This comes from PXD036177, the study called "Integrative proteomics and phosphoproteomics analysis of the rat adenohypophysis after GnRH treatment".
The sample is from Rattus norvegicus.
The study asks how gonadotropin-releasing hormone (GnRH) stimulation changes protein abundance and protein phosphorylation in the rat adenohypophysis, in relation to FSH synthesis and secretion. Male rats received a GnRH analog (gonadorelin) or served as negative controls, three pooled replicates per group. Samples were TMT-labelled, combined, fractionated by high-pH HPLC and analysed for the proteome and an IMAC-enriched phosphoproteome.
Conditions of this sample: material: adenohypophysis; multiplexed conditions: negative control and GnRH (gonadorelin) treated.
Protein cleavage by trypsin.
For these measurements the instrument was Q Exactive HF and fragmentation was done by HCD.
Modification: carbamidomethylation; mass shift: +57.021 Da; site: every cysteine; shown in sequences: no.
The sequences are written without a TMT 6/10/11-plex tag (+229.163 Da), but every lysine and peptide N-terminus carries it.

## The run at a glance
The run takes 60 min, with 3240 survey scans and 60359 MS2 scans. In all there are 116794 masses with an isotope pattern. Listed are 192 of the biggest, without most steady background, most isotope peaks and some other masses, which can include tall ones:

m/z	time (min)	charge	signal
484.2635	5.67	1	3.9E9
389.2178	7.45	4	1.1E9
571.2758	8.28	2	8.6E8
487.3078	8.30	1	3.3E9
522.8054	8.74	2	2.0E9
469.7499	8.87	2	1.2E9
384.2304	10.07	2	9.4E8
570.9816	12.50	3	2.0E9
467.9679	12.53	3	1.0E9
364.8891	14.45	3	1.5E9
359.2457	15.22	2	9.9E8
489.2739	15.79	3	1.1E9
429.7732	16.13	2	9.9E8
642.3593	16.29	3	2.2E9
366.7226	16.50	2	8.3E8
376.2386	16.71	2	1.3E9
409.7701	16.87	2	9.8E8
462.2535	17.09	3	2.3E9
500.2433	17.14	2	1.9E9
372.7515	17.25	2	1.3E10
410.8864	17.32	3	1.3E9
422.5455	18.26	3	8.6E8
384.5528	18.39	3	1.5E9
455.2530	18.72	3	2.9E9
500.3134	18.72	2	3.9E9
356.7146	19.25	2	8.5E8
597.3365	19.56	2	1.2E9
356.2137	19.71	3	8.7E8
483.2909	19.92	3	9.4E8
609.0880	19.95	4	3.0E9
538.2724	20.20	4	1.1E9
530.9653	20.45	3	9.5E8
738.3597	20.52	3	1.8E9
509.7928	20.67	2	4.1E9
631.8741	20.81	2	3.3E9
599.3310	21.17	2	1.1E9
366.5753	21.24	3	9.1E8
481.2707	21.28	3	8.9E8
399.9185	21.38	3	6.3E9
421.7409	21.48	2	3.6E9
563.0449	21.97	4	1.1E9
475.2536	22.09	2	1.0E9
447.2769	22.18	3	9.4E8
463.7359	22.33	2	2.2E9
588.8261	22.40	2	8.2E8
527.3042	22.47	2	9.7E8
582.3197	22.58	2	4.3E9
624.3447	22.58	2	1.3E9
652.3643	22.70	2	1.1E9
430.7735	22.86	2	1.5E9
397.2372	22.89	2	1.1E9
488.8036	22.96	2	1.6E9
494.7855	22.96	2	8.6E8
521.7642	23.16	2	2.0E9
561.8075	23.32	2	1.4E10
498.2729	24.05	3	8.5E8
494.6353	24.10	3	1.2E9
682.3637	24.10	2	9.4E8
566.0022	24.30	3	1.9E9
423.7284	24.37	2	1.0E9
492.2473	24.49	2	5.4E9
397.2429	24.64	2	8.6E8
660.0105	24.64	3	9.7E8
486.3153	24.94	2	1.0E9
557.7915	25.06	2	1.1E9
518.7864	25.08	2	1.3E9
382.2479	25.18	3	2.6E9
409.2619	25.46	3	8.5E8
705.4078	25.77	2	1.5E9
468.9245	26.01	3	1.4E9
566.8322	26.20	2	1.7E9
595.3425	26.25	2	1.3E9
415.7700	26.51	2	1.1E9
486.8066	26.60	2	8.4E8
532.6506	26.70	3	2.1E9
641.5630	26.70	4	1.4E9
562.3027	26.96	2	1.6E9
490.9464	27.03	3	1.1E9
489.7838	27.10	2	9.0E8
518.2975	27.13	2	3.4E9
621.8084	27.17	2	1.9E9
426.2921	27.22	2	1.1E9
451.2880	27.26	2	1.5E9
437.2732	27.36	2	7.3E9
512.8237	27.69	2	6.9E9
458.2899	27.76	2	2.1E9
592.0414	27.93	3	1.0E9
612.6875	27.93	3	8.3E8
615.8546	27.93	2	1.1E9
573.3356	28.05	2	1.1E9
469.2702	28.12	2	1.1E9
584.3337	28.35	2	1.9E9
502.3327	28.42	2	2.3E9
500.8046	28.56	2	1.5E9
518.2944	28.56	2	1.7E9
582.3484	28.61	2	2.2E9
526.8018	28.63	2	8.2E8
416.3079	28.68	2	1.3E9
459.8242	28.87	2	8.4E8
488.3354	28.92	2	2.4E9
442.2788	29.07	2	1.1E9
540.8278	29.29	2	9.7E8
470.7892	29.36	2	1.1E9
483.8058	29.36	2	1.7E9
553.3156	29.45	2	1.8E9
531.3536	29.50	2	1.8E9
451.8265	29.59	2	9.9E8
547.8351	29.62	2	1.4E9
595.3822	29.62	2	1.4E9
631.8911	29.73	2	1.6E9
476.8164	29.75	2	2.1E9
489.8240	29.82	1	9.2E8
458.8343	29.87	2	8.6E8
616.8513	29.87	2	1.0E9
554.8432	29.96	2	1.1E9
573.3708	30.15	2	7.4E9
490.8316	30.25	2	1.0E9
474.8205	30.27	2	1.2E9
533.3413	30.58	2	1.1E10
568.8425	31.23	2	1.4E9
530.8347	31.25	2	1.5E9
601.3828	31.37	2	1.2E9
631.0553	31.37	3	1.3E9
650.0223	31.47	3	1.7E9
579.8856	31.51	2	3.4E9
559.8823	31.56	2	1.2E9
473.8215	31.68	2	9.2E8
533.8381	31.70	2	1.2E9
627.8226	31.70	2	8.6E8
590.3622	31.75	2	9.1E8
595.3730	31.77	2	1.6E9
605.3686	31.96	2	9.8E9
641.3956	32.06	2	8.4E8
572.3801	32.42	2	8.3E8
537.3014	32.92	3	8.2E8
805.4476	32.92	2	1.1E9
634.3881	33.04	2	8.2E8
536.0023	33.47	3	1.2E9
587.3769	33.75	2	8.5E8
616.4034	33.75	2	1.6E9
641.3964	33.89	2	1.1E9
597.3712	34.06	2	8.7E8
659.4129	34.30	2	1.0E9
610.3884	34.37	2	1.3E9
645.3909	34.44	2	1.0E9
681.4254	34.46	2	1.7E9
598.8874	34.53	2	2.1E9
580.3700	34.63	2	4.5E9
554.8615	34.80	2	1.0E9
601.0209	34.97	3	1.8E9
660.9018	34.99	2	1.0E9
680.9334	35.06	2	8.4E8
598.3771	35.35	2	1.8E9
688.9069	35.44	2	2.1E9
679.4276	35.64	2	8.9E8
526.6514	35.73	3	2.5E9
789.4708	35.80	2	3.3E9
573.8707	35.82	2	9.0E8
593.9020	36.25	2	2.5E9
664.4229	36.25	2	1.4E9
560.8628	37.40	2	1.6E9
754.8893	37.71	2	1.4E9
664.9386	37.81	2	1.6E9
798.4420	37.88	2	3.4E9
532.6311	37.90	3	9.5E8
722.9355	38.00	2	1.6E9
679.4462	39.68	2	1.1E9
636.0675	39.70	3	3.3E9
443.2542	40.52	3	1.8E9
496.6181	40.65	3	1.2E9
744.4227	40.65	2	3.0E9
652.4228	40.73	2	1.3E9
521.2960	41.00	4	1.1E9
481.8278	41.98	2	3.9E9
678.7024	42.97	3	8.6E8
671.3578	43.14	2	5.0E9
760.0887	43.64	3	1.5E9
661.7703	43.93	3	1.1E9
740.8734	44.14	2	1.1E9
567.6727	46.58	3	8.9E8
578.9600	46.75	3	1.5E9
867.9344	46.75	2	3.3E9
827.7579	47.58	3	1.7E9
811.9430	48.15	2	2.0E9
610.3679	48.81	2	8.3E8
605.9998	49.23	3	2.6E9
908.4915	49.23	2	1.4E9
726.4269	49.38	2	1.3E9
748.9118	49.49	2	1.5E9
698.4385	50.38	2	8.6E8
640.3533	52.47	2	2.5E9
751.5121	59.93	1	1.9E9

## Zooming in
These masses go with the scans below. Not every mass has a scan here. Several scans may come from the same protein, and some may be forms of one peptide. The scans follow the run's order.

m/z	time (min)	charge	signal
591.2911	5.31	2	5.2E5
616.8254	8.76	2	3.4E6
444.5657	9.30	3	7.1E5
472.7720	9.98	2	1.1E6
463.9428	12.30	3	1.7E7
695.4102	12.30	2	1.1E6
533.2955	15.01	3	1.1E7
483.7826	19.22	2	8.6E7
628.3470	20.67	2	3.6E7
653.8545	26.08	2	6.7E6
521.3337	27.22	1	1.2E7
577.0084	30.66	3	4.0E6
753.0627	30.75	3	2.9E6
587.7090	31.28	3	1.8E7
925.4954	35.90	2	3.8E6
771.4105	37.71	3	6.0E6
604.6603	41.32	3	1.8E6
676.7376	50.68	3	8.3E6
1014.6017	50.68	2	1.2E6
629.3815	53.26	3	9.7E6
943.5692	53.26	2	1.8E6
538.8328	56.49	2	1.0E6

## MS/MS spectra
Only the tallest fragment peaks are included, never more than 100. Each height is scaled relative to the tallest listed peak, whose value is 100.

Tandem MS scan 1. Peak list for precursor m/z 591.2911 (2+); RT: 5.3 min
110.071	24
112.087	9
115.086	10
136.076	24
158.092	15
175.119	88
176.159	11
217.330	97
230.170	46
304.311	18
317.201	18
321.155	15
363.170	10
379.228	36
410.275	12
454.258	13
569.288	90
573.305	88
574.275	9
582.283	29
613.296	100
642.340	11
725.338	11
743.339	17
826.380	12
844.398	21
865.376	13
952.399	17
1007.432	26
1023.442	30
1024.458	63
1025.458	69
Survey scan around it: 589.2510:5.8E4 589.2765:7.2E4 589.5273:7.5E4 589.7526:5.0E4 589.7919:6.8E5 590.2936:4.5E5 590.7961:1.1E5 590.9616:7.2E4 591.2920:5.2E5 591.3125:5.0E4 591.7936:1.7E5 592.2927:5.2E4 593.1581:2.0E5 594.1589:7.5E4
Proposed peptide: SHDSSTYR (prob. 99%)
Ion assignments:
| m/z | ion |
|---|---|
| 110.071 | imm(H) |
| 112.087 | imm(R-NH3) |
| 136.076 | imm(Y) |
| 158.092 | y1-NH3+ |
| 175.119 | y1+ |
| 230.170 | intact tag |
| 317.201 | b1+ |
| 321.155 | y2-NH3+ |
| 363.170 | b5-H2O++ |
| 454.258 | b2+ |
| 569.288 | b3+ |
| 582.283 | p-H2O++ |
| 613.296 | y5+ |
| 725.338 | b5-H2O+ |
| 743.339 | b5+ |
| 826.380 | b6-H2O+ |
| 844.398 | b6+ |
| 865.376 | y7+ |

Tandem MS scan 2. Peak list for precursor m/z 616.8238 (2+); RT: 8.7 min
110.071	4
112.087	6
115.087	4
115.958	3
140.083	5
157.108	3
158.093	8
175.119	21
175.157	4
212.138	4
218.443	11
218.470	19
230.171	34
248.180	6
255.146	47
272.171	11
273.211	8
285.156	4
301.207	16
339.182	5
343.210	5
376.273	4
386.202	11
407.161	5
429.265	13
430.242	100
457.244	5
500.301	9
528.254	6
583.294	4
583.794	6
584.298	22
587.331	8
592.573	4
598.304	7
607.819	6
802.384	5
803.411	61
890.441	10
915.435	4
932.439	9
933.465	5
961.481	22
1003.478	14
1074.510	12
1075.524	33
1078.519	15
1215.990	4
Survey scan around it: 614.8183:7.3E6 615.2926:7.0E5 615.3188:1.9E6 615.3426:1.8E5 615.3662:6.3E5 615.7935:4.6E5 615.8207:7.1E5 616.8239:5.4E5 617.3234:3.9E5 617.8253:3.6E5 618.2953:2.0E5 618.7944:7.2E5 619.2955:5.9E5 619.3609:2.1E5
Proposed peptide: AQASTDSAPR (prob. 99%)
Ion assignments:
| m/z | ion |
|---|---|
| 112.087 | imm(R-NH3) |
| 157.108 | y1-H2O+ |
| 158.093 | y1-NH3+ |
| 175.119 | y1+ |
| 230.171 | intact tag |
| 255.146 | y2-NH3+ |
| 272.171 | y2+ |
| 273.211 | a1+ |
| 301.207 | b1+ |
| 343.210 | y3+ |
| 429.265 | b2+ |
| 430.242 | y4+ |
| 500.301 | b3+ |
| 587.331 | b4+ |
| 607.819 | p-H2O++ |
| 803.411 | b6+ |
| 890.441 | b7+ |
| 932.439 | y9+ |
| 961.481 | b8+ |

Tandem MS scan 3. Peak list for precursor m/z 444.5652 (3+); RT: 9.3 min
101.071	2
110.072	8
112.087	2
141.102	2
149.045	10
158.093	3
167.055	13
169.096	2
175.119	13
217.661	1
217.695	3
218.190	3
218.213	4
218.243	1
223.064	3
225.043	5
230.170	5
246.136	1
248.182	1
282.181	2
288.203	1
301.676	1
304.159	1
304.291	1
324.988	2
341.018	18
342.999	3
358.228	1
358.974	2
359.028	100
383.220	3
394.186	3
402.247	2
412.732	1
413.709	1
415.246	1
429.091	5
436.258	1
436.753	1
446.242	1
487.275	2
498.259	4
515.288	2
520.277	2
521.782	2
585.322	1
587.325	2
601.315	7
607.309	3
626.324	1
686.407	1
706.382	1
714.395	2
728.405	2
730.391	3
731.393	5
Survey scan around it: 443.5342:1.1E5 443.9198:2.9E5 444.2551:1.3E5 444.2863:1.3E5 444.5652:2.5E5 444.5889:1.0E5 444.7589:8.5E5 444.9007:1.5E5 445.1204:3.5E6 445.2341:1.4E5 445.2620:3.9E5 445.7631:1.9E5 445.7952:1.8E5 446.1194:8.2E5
Proposed peptide: unassigned

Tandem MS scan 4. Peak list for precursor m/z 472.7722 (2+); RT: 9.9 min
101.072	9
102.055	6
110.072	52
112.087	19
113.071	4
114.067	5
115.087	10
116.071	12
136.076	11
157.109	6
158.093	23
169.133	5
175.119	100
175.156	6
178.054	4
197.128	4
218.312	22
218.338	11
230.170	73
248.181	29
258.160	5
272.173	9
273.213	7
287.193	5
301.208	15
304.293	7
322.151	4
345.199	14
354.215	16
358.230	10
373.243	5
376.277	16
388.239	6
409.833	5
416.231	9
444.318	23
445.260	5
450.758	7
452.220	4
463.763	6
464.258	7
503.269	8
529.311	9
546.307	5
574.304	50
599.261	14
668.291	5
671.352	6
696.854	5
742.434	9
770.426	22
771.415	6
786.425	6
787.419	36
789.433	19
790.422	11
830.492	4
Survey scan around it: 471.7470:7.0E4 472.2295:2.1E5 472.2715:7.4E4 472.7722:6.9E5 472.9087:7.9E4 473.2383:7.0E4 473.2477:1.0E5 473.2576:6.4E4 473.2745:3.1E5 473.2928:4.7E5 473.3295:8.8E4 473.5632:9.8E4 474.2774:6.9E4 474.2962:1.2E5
Proposed peptide: GESAPVR (prob. 95%)
Ion assignments:
| m/z | ion |
|---|---|
| 102.055 | imm(E) |
| 112.087 | imm(R-NH3) |
| 157.109 | y1-H2O+ |
| 158.093 | y1-NH3+ |
| 175.119 | y1+ |
| 230.170 | intact tag |
| 287.193 | b1+ |
| 354.215 | y3-NH3+ |
| 388.239 | a2+ |
| 416.231 | b2+ |
| 463.763 | p-H2O++ |
| 464.258 | p-NH3++ |
| 503.269 | b3+ |
| 529.311 | y5+ |
| 546.307 | a4+ |
| 574.304 | b4+ |
| 671.352 | b5+ |
| 742.434 | a6+ |
| 770.426 | b6+ |

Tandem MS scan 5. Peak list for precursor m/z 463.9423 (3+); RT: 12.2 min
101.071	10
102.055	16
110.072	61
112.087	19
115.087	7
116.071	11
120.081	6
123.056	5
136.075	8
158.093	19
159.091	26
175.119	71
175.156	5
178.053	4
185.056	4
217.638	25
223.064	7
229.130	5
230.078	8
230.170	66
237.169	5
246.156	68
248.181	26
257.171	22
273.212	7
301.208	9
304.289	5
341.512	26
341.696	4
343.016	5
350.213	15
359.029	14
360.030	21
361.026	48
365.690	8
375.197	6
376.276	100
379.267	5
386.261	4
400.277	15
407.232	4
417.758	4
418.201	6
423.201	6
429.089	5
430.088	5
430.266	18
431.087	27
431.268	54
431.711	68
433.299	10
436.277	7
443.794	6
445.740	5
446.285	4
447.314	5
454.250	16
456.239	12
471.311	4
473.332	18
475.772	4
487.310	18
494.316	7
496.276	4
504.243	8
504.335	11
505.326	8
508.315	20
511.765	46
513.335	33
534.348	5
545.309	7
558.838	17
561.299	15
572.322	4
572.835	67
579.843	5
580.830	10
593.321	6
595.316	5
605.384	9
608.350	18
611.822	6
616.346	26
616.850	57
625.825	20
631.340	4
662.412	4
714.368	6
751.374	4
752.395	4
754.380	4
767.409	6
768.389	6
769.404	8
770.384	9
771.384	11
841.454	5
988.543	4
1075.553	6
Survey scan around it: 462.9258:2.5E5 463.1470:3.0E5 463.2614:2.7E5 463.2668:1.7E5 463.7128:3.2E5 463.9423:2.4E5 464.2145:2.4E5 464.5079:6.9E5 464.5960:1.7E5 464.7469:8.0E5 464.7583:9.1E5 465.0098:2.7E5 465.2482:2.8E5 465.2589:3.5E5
Proposed peptide: AVKEEEAR (prob. 99%)
Ion assignments:
| m/z | ion |
|---|---|
| 102.055 | imm(E) |
| 112.087 | imm(R-NH3) |
| 158.093 | y1-NH3+ |
| 175.119 | y1+ |
| 229.130 | y2-NH3+ |
| 230.170 | intact tag |
| 246.156 | y2+ |
| 273.212 | a1+ |
| 301.208 | b1+ |
| 375.197 | y3+ |
| 379.267 | b3++ |
| 400.277 | b2+ |
| 443.794 | b4++ |
| 504.243 | y4+ |
| 508.315 | b5++ |
| 545.309 | y7++ |
| 572.835 | b6++ |
| 608.350 | b7++ |

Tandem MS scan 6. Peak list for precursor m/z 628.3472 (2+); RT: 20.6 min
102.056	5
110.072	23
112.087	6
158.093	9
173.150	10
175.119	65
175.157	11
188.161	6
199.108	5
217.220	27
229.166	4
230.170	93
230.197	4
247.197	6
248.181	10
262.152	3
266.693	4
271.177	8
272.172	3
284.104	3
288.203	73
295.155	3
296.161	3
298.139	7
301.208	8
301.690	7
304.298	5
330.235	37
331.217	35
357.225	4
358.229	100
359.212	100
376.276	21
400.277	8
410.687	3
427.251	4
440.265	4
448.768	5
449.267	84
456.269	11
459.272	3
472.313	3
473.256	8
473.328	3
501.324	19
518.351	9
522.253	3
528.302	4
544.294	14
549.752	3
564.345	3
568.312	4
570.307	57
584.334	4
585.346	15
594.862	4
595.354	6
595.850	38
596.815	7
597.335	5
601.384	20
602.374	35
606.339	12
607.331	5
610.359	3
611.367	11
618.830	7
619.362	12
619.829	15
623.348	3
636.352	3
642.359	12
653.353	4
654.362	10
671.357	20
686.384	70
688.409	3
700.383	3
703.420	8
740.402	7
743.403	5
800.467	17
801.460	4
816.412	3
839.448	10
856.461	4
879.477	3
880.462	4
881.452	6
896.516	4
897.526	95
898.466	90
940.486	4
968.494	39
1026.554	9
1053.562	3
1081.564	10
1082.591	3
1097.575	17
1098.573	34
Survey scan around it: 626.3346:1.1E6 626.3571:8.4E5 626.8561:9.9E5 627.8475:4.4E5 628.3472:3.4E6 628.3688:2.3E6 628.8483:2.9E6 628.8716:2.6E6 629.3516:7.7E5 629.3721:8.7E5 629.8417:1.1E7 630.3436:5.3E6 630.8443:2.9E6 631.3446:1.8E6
Proposed peptide: QPDTPAELR (prob. 99%)
Ion assignments:
| m/z | ion |
|---|---|
| 102.056 | imm(E) |
| 112.087 | imm(R-NH3) |
| 158.093 | y1-NH3+ |
| 175.119 | y1+ |
| 230.170 | intact tag |
| 271.177 | y2-NH3+ |
| 288.203 | y2+ |
| 298.139 | int. PAE |
| 330.235 | a1+ |
| 358.229 | b1+ |
| 568.312 | y5-NH3+ |
| 570.307 | b3+ |
| 619.829 | p-NH3++ |
| 653.353 | b4-H2O+ |
| 671.357 | b4+ |
| 686.384 | y6+ |
| 839.448 | b6+ |
| 880.462 | y8-H2O+ |
| 898.466 | y8+ |
| 968.494 | b7+ |
| 1081.564 | b8+ |

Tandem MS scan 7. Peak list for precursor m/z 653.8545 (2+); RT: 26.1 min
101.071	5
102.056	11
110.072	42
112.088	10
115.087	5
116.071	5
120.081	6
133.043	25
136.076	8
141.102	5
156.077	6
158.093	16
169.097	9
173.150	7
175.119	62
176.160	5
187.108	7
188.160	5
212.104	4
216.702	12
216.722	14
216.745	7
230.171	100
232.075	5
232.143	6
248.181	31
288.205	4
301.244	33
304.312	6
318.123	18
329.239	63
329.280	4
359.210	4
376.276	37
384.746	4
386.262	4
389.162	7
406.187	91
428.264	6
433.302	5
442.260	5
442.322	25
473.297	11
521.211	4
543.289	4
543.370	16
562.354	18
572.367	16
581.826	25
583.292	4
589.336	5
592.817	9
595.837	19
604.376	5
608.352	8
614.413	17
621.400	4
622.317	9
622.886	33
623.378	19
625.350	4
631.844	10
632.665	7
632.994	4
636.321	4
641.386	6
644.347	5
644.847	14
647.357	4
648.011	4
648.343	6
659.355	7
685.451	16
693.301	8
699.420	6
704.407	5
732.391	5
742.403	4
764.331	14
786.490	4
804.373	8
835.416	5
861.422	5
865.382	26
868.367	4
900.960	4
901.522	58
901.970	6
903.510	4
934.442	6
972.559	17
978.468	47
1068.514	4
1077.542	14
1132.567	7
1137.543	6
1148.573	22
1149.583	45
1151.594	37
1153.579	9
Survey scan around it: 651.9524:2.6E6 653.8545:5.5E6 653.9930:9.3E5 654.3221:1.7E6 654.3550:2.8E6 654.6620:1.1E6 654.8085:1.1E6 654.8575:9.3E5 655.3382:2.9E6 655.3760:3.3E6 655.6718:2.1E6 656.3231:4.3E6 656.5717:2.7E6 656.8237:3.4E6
Proposed peptide: VLTAATDACR (prob. 99%)
Ion assignments:
| m/z | ion |
|---|---|
| 112.088 | imm(R-NH3) |
| 133.043 | imm(C(cam)) |
| 158.093 | y1-NH3+ |
| 175.119 | y1+ |
| 230.171 | intact tag |
| 301.244 | a1+ |
| 318.123 | y2-NH3+ |
| 329.239 | b1+ |
| 389.162 | y3-NH3+ |
| 406.187 | y3+ |
| 442.322 | b2+ |
| 521.211 | y4+ |
| 543.370 | b3+ |
| 614.413 | b4+ |
| 644.847 | p-H2O++ |
| 685.451 | b5+ |
| 693.301 | y6+ |
| 764.331 | y7+ |
| 786.490 | b6+ |
| 865.382 | y8+ |
| 901.522 | b7+ |
| 972.559 | b8+ |
| 978.468 | y9+ |

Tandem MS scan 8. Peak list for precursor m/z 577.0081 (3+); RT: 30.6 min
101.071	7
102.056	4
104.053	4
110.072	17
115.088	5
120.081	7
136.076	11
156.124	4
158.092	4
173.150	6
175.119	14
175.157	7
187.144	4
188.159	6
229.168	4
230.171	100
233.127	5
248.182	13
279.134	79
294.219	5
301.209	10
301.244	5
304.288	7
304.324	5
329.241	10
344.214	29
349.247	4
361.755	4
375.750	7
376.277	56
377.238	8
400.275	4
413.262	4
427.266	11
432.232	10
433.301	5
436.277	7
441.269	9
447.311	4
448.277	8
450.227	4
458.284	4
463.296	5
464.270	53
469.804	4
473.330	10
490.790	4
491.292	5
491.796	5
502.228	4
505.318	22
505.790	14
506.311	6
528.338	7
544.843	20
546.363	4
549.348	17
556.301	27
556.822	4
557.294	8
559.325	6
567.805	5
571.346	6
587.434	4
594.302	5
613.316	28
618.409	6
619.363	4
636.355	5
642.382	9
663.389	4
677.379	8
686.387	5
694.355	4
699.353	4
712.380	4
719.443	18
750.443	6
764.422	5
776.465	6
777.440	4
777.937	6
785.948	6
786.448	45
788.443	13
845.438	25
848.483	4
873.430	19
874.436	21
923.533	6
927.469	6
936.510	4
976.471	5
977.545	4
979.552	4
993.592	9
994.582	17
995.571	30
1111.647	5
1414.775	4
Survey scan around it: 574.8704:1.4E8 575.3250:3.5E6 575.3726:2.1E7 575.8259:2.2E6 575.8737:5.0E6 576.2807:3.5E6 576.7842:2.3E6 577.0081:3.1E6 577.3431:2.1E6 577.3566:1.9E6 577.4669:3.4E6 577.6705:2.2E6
Proposed peptide: KYMETIEK (prob. 90%)
Ion assignments:
| m/z | ion |
|---|---|
| 102.056 | imm(E) |
| 104.053 | imm(M) |
| 136.076 | imm(Y) |
| 230.171 | intact tag |
| 294.219 | b1++ |
| 375.750 | b2++ |
| 376.277 | y1+ |
| 441.269 | b3++ |
| 505.318 | y2+ |
| 505.790 | b4++ |
| 571.346 | p-NH3+++ |
| 587.434 | b1+ |
| 618.409 | y3+ |
| 677.379 | b7++ |
| 719.443 | y4+ |
| 848.483 | y5+ |
| 979.552 | y6+ |

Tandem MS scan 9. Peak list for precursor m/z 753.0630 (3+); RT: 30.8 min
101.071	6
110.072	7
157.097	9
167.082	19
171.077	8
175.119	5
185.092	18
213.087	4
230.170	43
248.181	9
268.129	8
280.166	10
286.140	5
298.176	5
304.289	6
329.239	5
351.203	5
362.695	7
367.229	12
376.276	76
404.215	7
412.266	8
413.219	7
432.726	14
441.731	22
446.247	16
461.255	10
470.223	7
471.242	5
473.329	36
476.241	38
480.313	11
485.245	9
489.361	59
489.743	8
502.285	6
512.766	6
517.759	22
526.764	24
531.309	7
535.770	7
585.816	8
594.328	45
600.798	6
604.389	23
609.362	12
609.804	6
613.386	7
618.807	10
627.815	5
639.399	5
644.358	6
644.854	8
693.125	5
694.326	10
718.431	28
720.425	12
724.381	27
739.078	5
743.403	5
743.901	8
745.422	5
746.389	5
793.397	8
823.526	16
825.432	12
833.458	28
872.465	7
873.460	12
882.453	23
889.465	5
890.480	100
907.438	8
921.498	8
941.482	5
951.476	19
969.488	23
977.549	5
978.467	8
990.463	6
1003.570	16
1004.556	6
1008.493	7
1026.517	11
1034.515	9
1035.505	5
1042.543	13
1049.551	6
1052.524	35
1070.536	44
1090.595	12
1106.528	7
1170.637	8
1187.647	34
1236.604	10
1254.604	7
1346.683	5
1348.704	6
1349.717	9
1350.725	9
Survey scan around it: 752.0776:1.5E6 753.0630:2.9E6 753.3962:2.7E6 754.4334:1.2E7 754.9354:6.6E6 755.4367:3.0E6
Proposed peptide: HLEDTGSTPSIGDNDLK (prob. 99%)
Ion assignments:
| m/z | ion |
|---|---|
| 110.072 | imm(H) |
| 157.097 | int. PS-CO |
| 167.082 | int. PS-H2O |
| 185.092 | int. PS |
| 230.170 | intact tag |
| 268.129 | int. STP-H2O |
| 280.166 | int. PSI-H2O |
| 286.140 | int. STP |
| 298.176 | int. PSI |
| 351.203 | y4-NH3++ |
| 362.695 | b4++ |
| 367.229 | b1+ |
| 376.276 | y1+ |
| 404.215 | b5-H2O++ |
| 413.219 | b5++ |
| 432.726 | b6-H2O++ |
| 441.731 | b6++ |
| 470.223 | int. PSIGD |
| 476.241 | b7-H2O++ |
| 480.313 | b2+ |
| 485.245 | b7++ |
| 489.361 | y2+ |
| 502.285 | y7++ |
| 526.764 | b8-H2O++ |
| 535.770 | b8++ |
| 585.816 | y9-NH3++ |
| 594.328 | y9++ |
| 604.389 | y3+ |
| 609.362 | b3+ |
| 618.807 | b10-H2O++ |
| 627.815 | b10++ |
| 644.854 | y10++ |
| 718.431 | y4+ |
| 724.381 | b4+ |
| 825.432 | b5+ |
| 833.458 | y5+ |
| 872.465 | y6-H2O+ |
| 873.460 | y6-NH3+ |
| 882.453 | b6+ |
| 890.480 | y6+ |
| 951.476 | b7-H2O+ |
| 969.488 | b7+ |
| 1003.570 | y7+ |
| 1042.543 | a8+ |
| 1052.524 | b8-H2O+ |
| 1070.536 | b8+ |
| 1090.595 | y8+ |
| 1187.647 | y9+ |
| 1236.604 | b10-H2O+ |

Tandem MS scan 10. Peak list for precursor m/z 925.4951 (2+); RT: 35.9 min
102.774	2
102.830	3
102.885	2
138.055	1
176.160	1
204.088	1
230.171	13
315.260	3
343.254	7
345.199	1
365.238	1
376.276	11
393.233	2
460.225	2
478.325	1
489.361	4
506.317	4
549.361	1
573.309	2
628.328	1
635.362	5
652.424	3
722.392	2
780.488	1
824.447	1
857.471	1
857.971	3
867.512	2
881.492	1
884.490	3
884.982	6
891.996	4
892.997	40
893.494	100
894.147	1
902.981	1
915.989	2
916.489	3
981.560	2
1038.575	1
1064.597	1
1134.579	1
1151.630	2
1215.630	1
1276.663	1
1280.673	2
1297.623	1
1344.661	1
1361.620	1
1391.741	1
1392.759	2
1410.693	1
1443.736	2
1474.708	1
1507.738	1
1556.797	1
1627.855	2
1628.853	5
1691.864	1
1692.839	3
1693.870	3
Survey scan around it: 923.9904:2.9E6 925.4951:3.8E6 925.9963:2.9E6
Proposed peptide: LYESM(ox)NSQYLK (prob. 99%)
Ion assignments:
| m/z | ion |
|---|---|
| 230.171 | intact tag |
| 315.260 | a1+ |
| 343.254 | b1+ |
| 376.276 | y1+ |
| 478.325 | a2+ |
| 489.361 | y2+ |
| 506.317 | b2+ |
| 635.362 | b3+ |
| 652.424 | y3+ |
| 722.392 | b4+ |
| 780.488 | y4+ |
| 867.512 | y5+ |
| 893.494 | p-CH4SO++ |
| 916.489 | p-H2O++ |
| 981.560 | y6+ |
| 1064.597 | y7-CH4SO+ |
| 1151.630 | y8-CH4SO+ |
| 1215.630 | y8+ |
| 1280.673 | y9-CH4SO+ |
| 1297.623 | b9-CH4SO+ |
| 1344.661 | y9+ |
| 1361.620 | b9+ |
| 1443.736 | y10-CH4SO+ |
| 1474.708 | b10+ |
| 1507.738 | y10+ |

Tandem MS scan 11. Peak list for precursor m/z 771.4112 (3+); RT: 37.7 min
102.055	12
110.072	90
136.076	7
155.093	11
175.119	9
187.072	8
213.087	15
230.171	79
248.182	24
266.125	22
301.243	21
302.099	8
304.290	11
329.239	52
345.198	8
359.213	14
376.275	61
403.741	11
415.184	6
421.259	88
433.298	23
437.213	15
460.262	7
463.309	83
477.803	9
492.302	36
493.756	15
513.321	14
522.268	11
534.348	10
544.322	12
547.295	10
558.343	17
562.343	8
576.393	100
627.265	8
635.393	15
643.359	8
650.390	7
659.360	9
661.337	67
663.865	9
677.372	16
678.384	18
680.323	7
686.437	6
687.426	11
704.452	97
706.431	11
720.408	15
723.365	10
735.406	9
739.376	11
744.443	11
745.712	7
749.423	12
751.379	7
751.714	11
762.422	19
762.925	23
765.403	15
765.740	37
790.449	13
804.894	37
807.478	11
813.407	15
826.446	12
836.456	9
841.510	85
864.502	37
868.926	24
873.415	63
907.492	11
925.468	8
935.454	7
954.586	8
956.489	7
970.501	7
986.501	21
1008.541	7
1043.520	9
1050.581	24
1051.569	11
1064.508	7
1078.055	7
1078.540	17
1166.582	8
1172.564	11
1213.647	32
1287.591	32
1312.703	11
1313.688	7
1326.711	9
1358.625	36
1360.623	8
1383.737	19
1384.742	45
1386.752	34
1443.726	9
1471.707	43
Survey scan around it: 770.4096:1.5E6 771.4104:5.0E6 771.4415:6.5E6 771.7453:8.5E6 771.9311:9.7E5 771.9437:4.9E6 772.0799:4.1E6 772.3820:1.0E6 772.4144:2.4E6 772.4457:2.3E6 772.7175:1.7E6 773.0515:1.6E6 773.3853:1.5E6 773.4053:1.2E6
Proposed peptide: ETSNPDLGEDAIHQLSK (prob. 99%)
Ion assignments:
| m/z | ion |
|---|---|
| 102.055 | imm(E) |
| 110.072 | imm(H) |
| 187.072 | int. GE |
| 213.087 | int. PD |
| 230.171 | intact tag |
| 266.125 | int. HQ |
| 302.099 | int. GED |
| 359.213 | b1+ |
| 376.275 | y1+ |
| 415.184 | int. DLGE |
| 421.259 | y5++ |
| 437.213 | int. DAIH |
| 460.262 | b2+ |
| 463.309 | y2+ |
| 477.803 | y6++ |
| 513.321 | y7++ |
| 547.295 | b3+ |
| 576.393 | y3+ |
| 627.265 | int. PDLGED |
| 661.337 | b4+ |
| 663.865 | y10++ |
| 686.437 | y4-H2O+ |
| 687.426 | y4-NH3+ |
| 704.452 | y4+ |
| 720.408 | y11++ |
| 765.403 | p-H2O+++ |
| 765.740 | p-NH3+++ |
| 804.894 | b13++ |
| 826.446 | y13++ |
| 841.510 | y5+ |
| 868.926 | b14++ |
| 873.415 | b6+ |
| 925.468 | b15++ |
| 954.586 | y6+ |
| 986.501 | b7+ |
| 1043.520 | b8+ |
| 1172.564 | b9+ |
| 1287.591 | b10+ |
| 1326.711 | y10+ |
| 1358.625 | b11+ |
| 1443.726 | a12+ |
| 1471.707 | b12+ |

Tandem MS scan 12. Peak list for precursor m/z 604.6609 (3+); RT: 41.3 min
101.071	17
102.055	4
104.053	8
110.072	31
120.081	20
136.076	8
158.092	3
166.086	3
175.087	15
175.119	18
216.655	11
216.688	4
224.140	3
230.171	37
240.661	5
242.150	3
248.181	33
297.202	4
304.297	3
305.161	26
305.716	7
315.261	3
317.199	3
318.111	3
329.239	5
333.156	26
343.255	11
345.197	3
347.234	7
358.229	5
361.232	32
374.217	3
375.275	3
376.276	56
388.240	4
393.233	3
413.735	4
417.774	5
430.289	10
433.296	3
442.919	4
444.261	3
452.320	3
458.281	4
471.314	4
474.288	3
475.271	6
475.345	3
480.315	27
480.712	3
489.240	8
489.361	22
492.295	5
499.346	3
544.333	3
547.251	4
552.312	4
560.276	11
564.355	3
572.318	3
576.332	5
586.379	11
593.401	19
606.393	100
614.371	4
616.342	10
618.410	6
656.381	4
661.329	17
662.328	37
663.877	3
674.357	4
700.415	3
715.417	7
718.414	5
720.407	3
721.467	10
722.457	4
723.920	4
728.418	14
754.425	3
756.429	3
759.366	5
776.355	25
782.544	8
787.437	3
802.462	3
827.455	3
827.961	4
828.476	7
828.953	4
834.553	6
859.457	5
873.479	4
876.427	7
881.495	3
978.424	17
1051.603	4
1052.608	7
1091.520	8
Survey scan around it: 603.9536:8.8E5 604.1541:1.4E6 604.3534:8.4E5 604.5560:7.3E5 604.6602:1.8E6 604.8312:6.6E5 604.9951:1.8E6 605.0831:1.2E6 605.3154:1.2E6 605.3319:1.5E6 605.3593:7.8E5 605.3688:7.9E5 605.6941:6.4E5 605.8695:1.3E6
Proposed peptide: IHLQLW(ox)DTAGQER (prob. 90%)
Ion assignments:
| m/z | ion |
|---|---|
| 101.071 | imm(Q) |
| 102.055 | imm(E) |
| 110.072 | imm(H) |
| 158.092 | y1-NH3+ |
| 175.119 | y1+ |
| 230.171 | intact tag |
| 240.661 | b2++ |
| 297.202 | b3++ |
| 315.261 | a1+ |
| 343.255 | b1+ |
| 361.232 | b4++ |
| 417.774 | b5++ |
| 452.320 | a2+ |
| 480.315 | b2+ |
| 480.712 | y8-H2O++ |
| 489.240 | y4+ |
| 492.295 | int. HLQL |
| 560.276 | y5+ |
| 576.332 | b7++ |
| 593.401 | b3+ |
| 661.329 | y6+ |
| 721.467 | b4+ |
| 776.355 | y7+ |
| 834.553 | b5+ |
| 978.424 | y8+ |
| 1091.520 | y9+ |

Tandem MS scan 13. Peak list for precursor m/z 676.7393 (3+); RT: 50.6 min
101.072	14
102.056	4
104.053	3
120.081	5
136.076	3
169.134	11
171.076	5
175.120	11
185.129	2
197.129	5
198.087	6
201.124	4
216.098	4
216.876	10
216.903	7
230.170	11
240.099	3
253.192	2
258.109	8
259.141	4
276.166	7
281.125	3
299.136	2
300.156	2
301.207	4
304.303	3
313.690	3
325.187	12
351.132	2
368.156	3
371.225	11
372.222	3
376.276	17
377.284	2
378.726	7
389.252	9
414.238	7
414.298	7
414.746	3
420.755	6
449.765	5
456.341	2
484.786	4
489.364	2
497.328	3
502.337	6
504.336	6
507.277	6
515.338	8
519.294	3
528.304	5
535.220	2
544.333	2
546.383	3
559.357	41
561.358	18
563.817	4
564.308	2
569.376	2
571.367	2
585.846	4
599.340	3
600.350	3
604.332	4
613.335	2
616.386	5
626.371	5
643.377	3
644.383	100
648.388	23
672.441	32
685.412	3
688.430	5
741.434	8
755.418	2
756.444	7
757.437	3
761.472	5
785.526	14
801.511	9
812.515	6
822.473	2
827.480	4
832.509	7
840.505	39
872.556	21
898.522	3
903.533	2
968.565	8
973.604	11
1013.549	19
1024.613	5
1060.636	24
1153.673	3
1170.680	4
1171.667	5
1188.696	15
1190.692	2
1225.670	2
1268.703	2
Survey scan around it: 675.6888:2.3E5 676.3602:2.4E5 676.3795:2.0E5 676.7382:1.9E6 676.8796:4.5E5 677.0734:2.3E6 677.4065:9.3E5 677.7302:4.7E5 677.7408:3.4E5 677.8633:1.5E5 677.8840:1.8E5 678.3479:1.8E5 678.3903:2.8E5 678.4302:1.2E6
Proposed peptide: ALTEPVQSTSLIGILTR (prob. 99%)
Ion assignments:
| m/z | ion |
|---|---|
| 101.072 | imm(Q) |
| 102.056 | imm(E) |
| 169.134 | int. PV-CO |
| 175.120 | y1+ |
| 197.129 | int. PV |
| 198.087 | int. QS-H2O |
| 201.124 | int. SL |
| 216.098 | int. QS |
| 230.170 | intact tag |
| 259.141 | y2-NH3+ |
| 276.166 | y2+ |
| 301.207 | b1+ |
| 325.187 | int. PVQ |
| 372.222 | y3-NH3+ |
| 389.252 | y3+ |
| 414.298 | b2+ |
| 497.328 | b3-H2O+ |
| 502.337 | y4+ |
| 515.338 | b3+ |
| 559.357 | y5+ |
| 585.846 | y11-H2O++ |
| 616.386 | a4+ |
| 626.371 | b4-H2O+ |
| 644.383 | b4+ |
| 672.441 | y6+ |
| 741.434 | b5+ |
| 757.437 | y14++ |
| 785.526 | y7+ |
| 812.515 | a6+ |
| 840.505 | b6+ |
| 872.556 | y8+ |
| 968.565 | b7+ |
| 973.604 | y9+ |
| 1060.636 | y10+ |
| 1170.680 | y11-H2O+ |
| 1171.667 | y11-NH3+ |
| 1188.696 | y11+ |
| 1225.670 | b10-H2O+ |

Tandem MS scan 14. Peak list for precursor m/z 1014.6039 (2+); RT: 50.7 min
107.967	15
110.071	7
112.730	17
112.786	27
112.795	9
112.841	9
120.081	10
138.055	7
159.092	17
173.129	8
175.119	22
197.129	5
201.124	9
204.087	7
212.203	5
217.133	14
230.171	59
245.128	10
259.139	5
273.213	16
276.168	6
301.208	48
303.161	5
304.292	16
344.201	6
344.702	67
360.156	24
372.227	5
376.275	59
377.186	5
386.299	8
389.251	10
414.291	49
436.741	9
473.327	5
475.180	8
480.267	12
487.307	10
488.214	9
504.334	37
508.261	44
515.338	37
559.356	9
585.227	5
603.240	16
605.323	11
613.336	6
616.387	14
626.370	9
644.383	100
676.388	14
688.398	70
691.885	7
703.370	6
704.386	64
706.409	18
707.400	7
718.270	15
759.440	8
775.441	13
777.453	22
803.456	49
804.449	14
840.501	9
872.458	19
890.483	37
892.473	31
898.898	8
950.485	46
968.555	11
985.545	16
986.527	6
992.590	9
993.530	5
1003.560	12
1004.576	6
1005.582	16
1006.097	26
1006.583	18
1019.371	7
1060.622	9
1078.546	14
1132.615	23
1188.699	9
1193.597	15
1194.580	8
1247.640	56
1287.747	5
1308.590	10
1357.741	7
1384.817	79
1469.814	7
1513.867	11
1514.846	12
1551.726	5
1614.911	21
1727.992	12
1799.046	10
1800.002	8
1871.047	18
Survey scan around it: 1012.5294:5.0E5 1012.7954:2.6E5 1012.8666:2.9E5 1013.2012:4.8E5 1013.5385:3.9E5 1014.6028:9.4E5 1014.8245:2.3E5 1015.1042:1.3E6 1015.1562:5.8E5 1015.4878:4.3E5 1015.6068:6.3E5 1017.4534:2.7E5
The same neutral mass as scan 13, in a different charge state and at about the same time. Recurring here: scan 13's b6+, b7+, y1+, y2+, y3+, y5+, y10+ and y11+.
Proposed peptide: ALTEPVQSTSLIGILTR (prob. 99%)
Ion assignments:
| m/z | ion |
|---|---|
| 175.119 | y1+ |
| 230.171 | intact tag |
| 259.139 | y2-NH3+ |
| 273.213 | a1+ |
| 276.168 | y2+ |
| 301.208 | b1+ |
| 372.227 | y3-NH3+ |
| 386.299 | a2+ |
| 389.251 | y3+ |
| 414.291 | b2+ |
| 487.307 | y9++ |
| 515.338 | b3+ |
| 559.356 | y5+ |
| 616.387 | a4+ |
| 626.370 | b4-H2O+ |
| 644.383 | b4+ |
| 840.501 | b6+ |
| 968.555 | b7+ |
| 1005.582 | p-H2O++ |
| 1006.097 | p-NH3++ |
| 1060.622 | y10+ |
| 1188.699 | y11+ |
| 1287.747 | y12+ |
| 1384.817 | y13+ |
| 1513.867 | y14+ |
| 1614.911 | y15+ |
| 1727.992 | y16+ |

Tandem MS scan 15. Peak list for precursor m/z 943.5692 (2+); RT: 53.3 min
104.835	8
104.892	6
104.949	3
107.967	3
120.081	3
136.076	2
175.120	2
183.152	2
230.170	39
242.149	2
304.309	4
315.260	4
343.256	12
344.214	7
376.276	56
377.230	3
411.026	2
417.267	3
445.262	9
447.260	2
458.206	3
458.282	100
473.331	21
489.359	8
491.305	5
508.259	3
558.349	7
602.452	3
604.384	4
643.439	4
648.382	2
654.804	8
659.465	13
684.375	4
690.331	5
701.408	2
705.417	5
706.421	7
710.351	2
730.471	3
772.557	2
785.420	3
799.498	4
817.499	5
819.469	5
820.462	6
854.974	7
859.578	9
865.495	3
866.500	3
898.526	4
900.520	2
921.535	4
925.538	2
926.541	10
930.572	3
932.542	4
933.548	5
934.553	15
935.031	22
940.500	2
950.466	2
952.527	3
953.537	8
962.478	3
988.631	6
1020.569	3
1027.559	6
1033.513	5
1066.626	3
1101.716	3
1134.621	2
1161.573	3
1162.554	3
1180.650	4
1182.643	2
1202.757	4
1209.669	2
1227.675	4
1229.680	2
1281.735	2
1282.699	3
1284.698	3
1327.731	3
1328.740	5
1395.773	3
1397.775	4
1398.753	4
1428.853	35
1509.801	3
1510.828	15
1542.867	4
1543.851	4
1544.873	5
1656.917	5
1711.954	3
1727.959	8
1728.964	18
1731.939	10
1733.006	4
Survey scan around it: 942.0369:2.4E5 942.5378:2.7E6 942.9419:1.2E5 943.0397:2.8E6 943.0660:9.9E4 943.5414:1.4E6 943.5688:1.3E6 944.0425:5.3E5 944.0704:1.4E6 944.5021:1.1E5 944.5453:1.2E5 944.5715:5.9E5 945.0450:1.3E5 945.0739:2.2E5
Proposed peptide: LDPETLESLGLIK (prob. 99%)
Ion assignments:
| m/z | ion |
|---|---|
| 230.170 | intact tag |
| 315.260 | a1+ |
| 343.256 | b1+ |
| 376.276 | y1+ |
| 458.282 | b2+ |
| 489.359 | y2+ |
| 602.452 | y3+ |
| 659.465 | y4+ |
| 684.375 | b4+ |
| 706.421 | y11-NH3++ |
| 772.557 | y5+ |
| 785.420 | b5+ |
| 859.578 | y6+ |
| 898.526 | b6+ |
| 934.553 | p-H2O++ |
| 988.631 | y7+ |
| 1027.559 | b7+ |
| 1101.716 | y8+ |
| 1202.757 | y9+ |
| 1209.669 | b9-H2O+ |
| 1227.675 | b9+ |
| 1284.698 | b10+ |
| 1397.775 | b11+ |
| 1428.853 | y11+ |
| 1510.828 | b12+ |
| 1543.851 | y12+ |
Likely also present: NTLFNLSNFLDK [z=2] - b2+ 445.262, y2+ 491.305, b3+ 558.349, y3+ 604.384, b4+ 705.417, y5+ 865.495, b6+ 932.542, y6+ 952.527

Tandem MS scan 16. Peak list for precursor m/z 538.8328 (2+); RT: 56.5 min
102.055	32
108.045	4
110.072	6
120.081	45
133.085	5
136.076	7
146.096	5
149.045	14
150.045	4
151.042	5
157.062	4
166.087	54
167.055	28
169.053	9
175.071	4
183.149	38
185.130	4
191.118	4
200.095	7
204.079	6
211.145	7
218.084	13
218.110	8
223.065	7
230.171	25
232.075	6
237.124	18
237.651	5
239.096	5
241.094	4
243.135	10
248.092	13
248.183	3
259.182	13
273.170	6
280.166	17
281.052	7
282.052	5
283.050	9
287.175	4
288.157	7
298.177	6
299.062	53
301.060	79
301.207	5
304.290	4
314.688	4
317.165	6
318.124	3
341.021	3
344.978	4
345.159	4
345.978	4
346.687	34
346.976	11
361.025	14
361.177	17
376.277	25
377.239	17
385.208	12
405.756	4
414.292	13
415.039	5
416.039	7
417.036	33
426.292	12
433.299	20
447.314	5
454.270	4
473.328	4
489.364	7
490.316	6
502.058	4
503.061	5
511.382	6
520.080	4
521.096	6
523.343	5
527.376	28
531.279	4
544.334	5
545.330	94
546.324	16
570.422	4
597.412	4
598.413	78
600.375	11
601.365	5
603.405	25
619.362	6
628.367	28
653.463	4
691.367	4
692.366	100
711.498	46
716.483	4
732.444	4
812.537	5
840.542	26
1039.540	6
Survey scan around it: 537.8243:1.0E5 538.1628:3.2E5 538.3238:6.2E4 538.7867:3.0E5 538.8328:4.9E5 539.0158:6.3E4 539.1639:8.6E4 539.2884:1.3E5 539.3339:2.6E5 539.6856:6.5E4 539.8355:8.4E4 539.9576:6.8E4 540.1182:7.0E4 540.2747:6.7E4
Proposed peptide: ALLALEAF (prob. 99%)
Ion assignments:
| m/z | ion |
|---|---|
| 102.055 | imm(E) |
| 120.081 | imm(F) |
| 166.087 | y1+ |
| 230.171 | intact tag |
| 237.124 | y2+ |
| 301.207 | b1+ |
| 385.208 | int. ALEA |
| 414.292 | b2+ |
| 527.376 | b3+ |
| 570.422 | a4+ |
| 598.413 | b4+ |
| 711.498 | b5+ |
| 840.542 | b6+ |

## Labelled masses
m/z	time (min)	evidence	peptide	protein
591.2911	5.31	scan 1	SHDSSTYR	Thoc2
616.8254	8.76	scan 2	AQASTDSAPR	Sugp1
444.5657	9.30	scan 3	unlabelled	-
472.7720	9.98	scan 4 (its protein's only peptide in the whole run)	GESAPVR	Setdb1 (rests on one peptide)
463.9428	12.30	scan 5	AVKEEEAR	Rab27a
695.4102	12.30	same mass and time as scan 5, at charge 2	AVKEEEAR	Rab27a
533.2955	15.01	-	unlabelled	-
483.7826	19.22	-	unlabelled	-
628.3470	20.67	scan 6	QPDTPAELR	Gstz1
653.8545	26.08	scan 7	VLTAATDACR	Rictor
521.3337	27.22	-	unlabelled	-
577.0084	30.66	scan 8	KYMETIEK	Ppp1r21
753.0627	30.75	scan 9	HLEDTGSTPSIGDNDLK	Rictor
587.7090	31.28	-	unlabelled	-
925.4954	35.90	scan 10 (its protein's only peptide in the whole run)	LYESM(ox)NSQYLK	Ctsa (rests on one peptide)
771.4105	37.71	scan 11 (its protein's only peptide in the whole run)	ETSNPDLGEDAIHQLSK	Wdr75 (rests on one peptide)
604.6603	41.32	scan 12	IHLQLW(ox)DTAGQER	Rab27a
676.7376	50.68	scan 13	ALTEPVQSTSLIGILTR	Ppp1r21
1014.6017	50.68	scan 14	ALTEPVQSTSLIGILTR	Ppp1r21
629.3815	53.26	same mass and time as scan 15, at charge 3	LDPETLESLGLIK	Thoc2
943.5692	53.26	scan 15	LDPETLESLGLIK	Thoc2
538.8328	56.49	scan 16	ALLALEAF	Gstz1

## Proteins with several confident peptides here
- Scans 1 and 15: 2 peptides of THO complex subunit 2 (Thoc2, A0A0G2K8V3). These scans cover residues 36-43 and 127-139 of its 1621 residues.
- Scans 5 and 12: 2 peptides of Ras-related protein Rab-27A (Rab27a, P23640). These scans cover residues 68-80 and 142-149 of its 221 residues.
- Scans 6 and 16: 2 peptides of Maleylacetoacetate isomerase (Gstz1, P57113). These scans cover residues 192-199 and 207-215 of its 216 residues.
- Scans 7 and 9: 2 peptides of RPTOR independent companion of MTOR, complex 2 (Rictor, A0A8I5ZNG4). These scans cover residues 720-729 and 1168-1184 of its 1733 residues.
- Scans 8, 13 and 14: 2 peptides of Protein phosphatase 1 regulatory subunit 21 (Ppp1r21, F1LYZ8). These scans cover residues 164-171 and 635-651 of its 780 residues.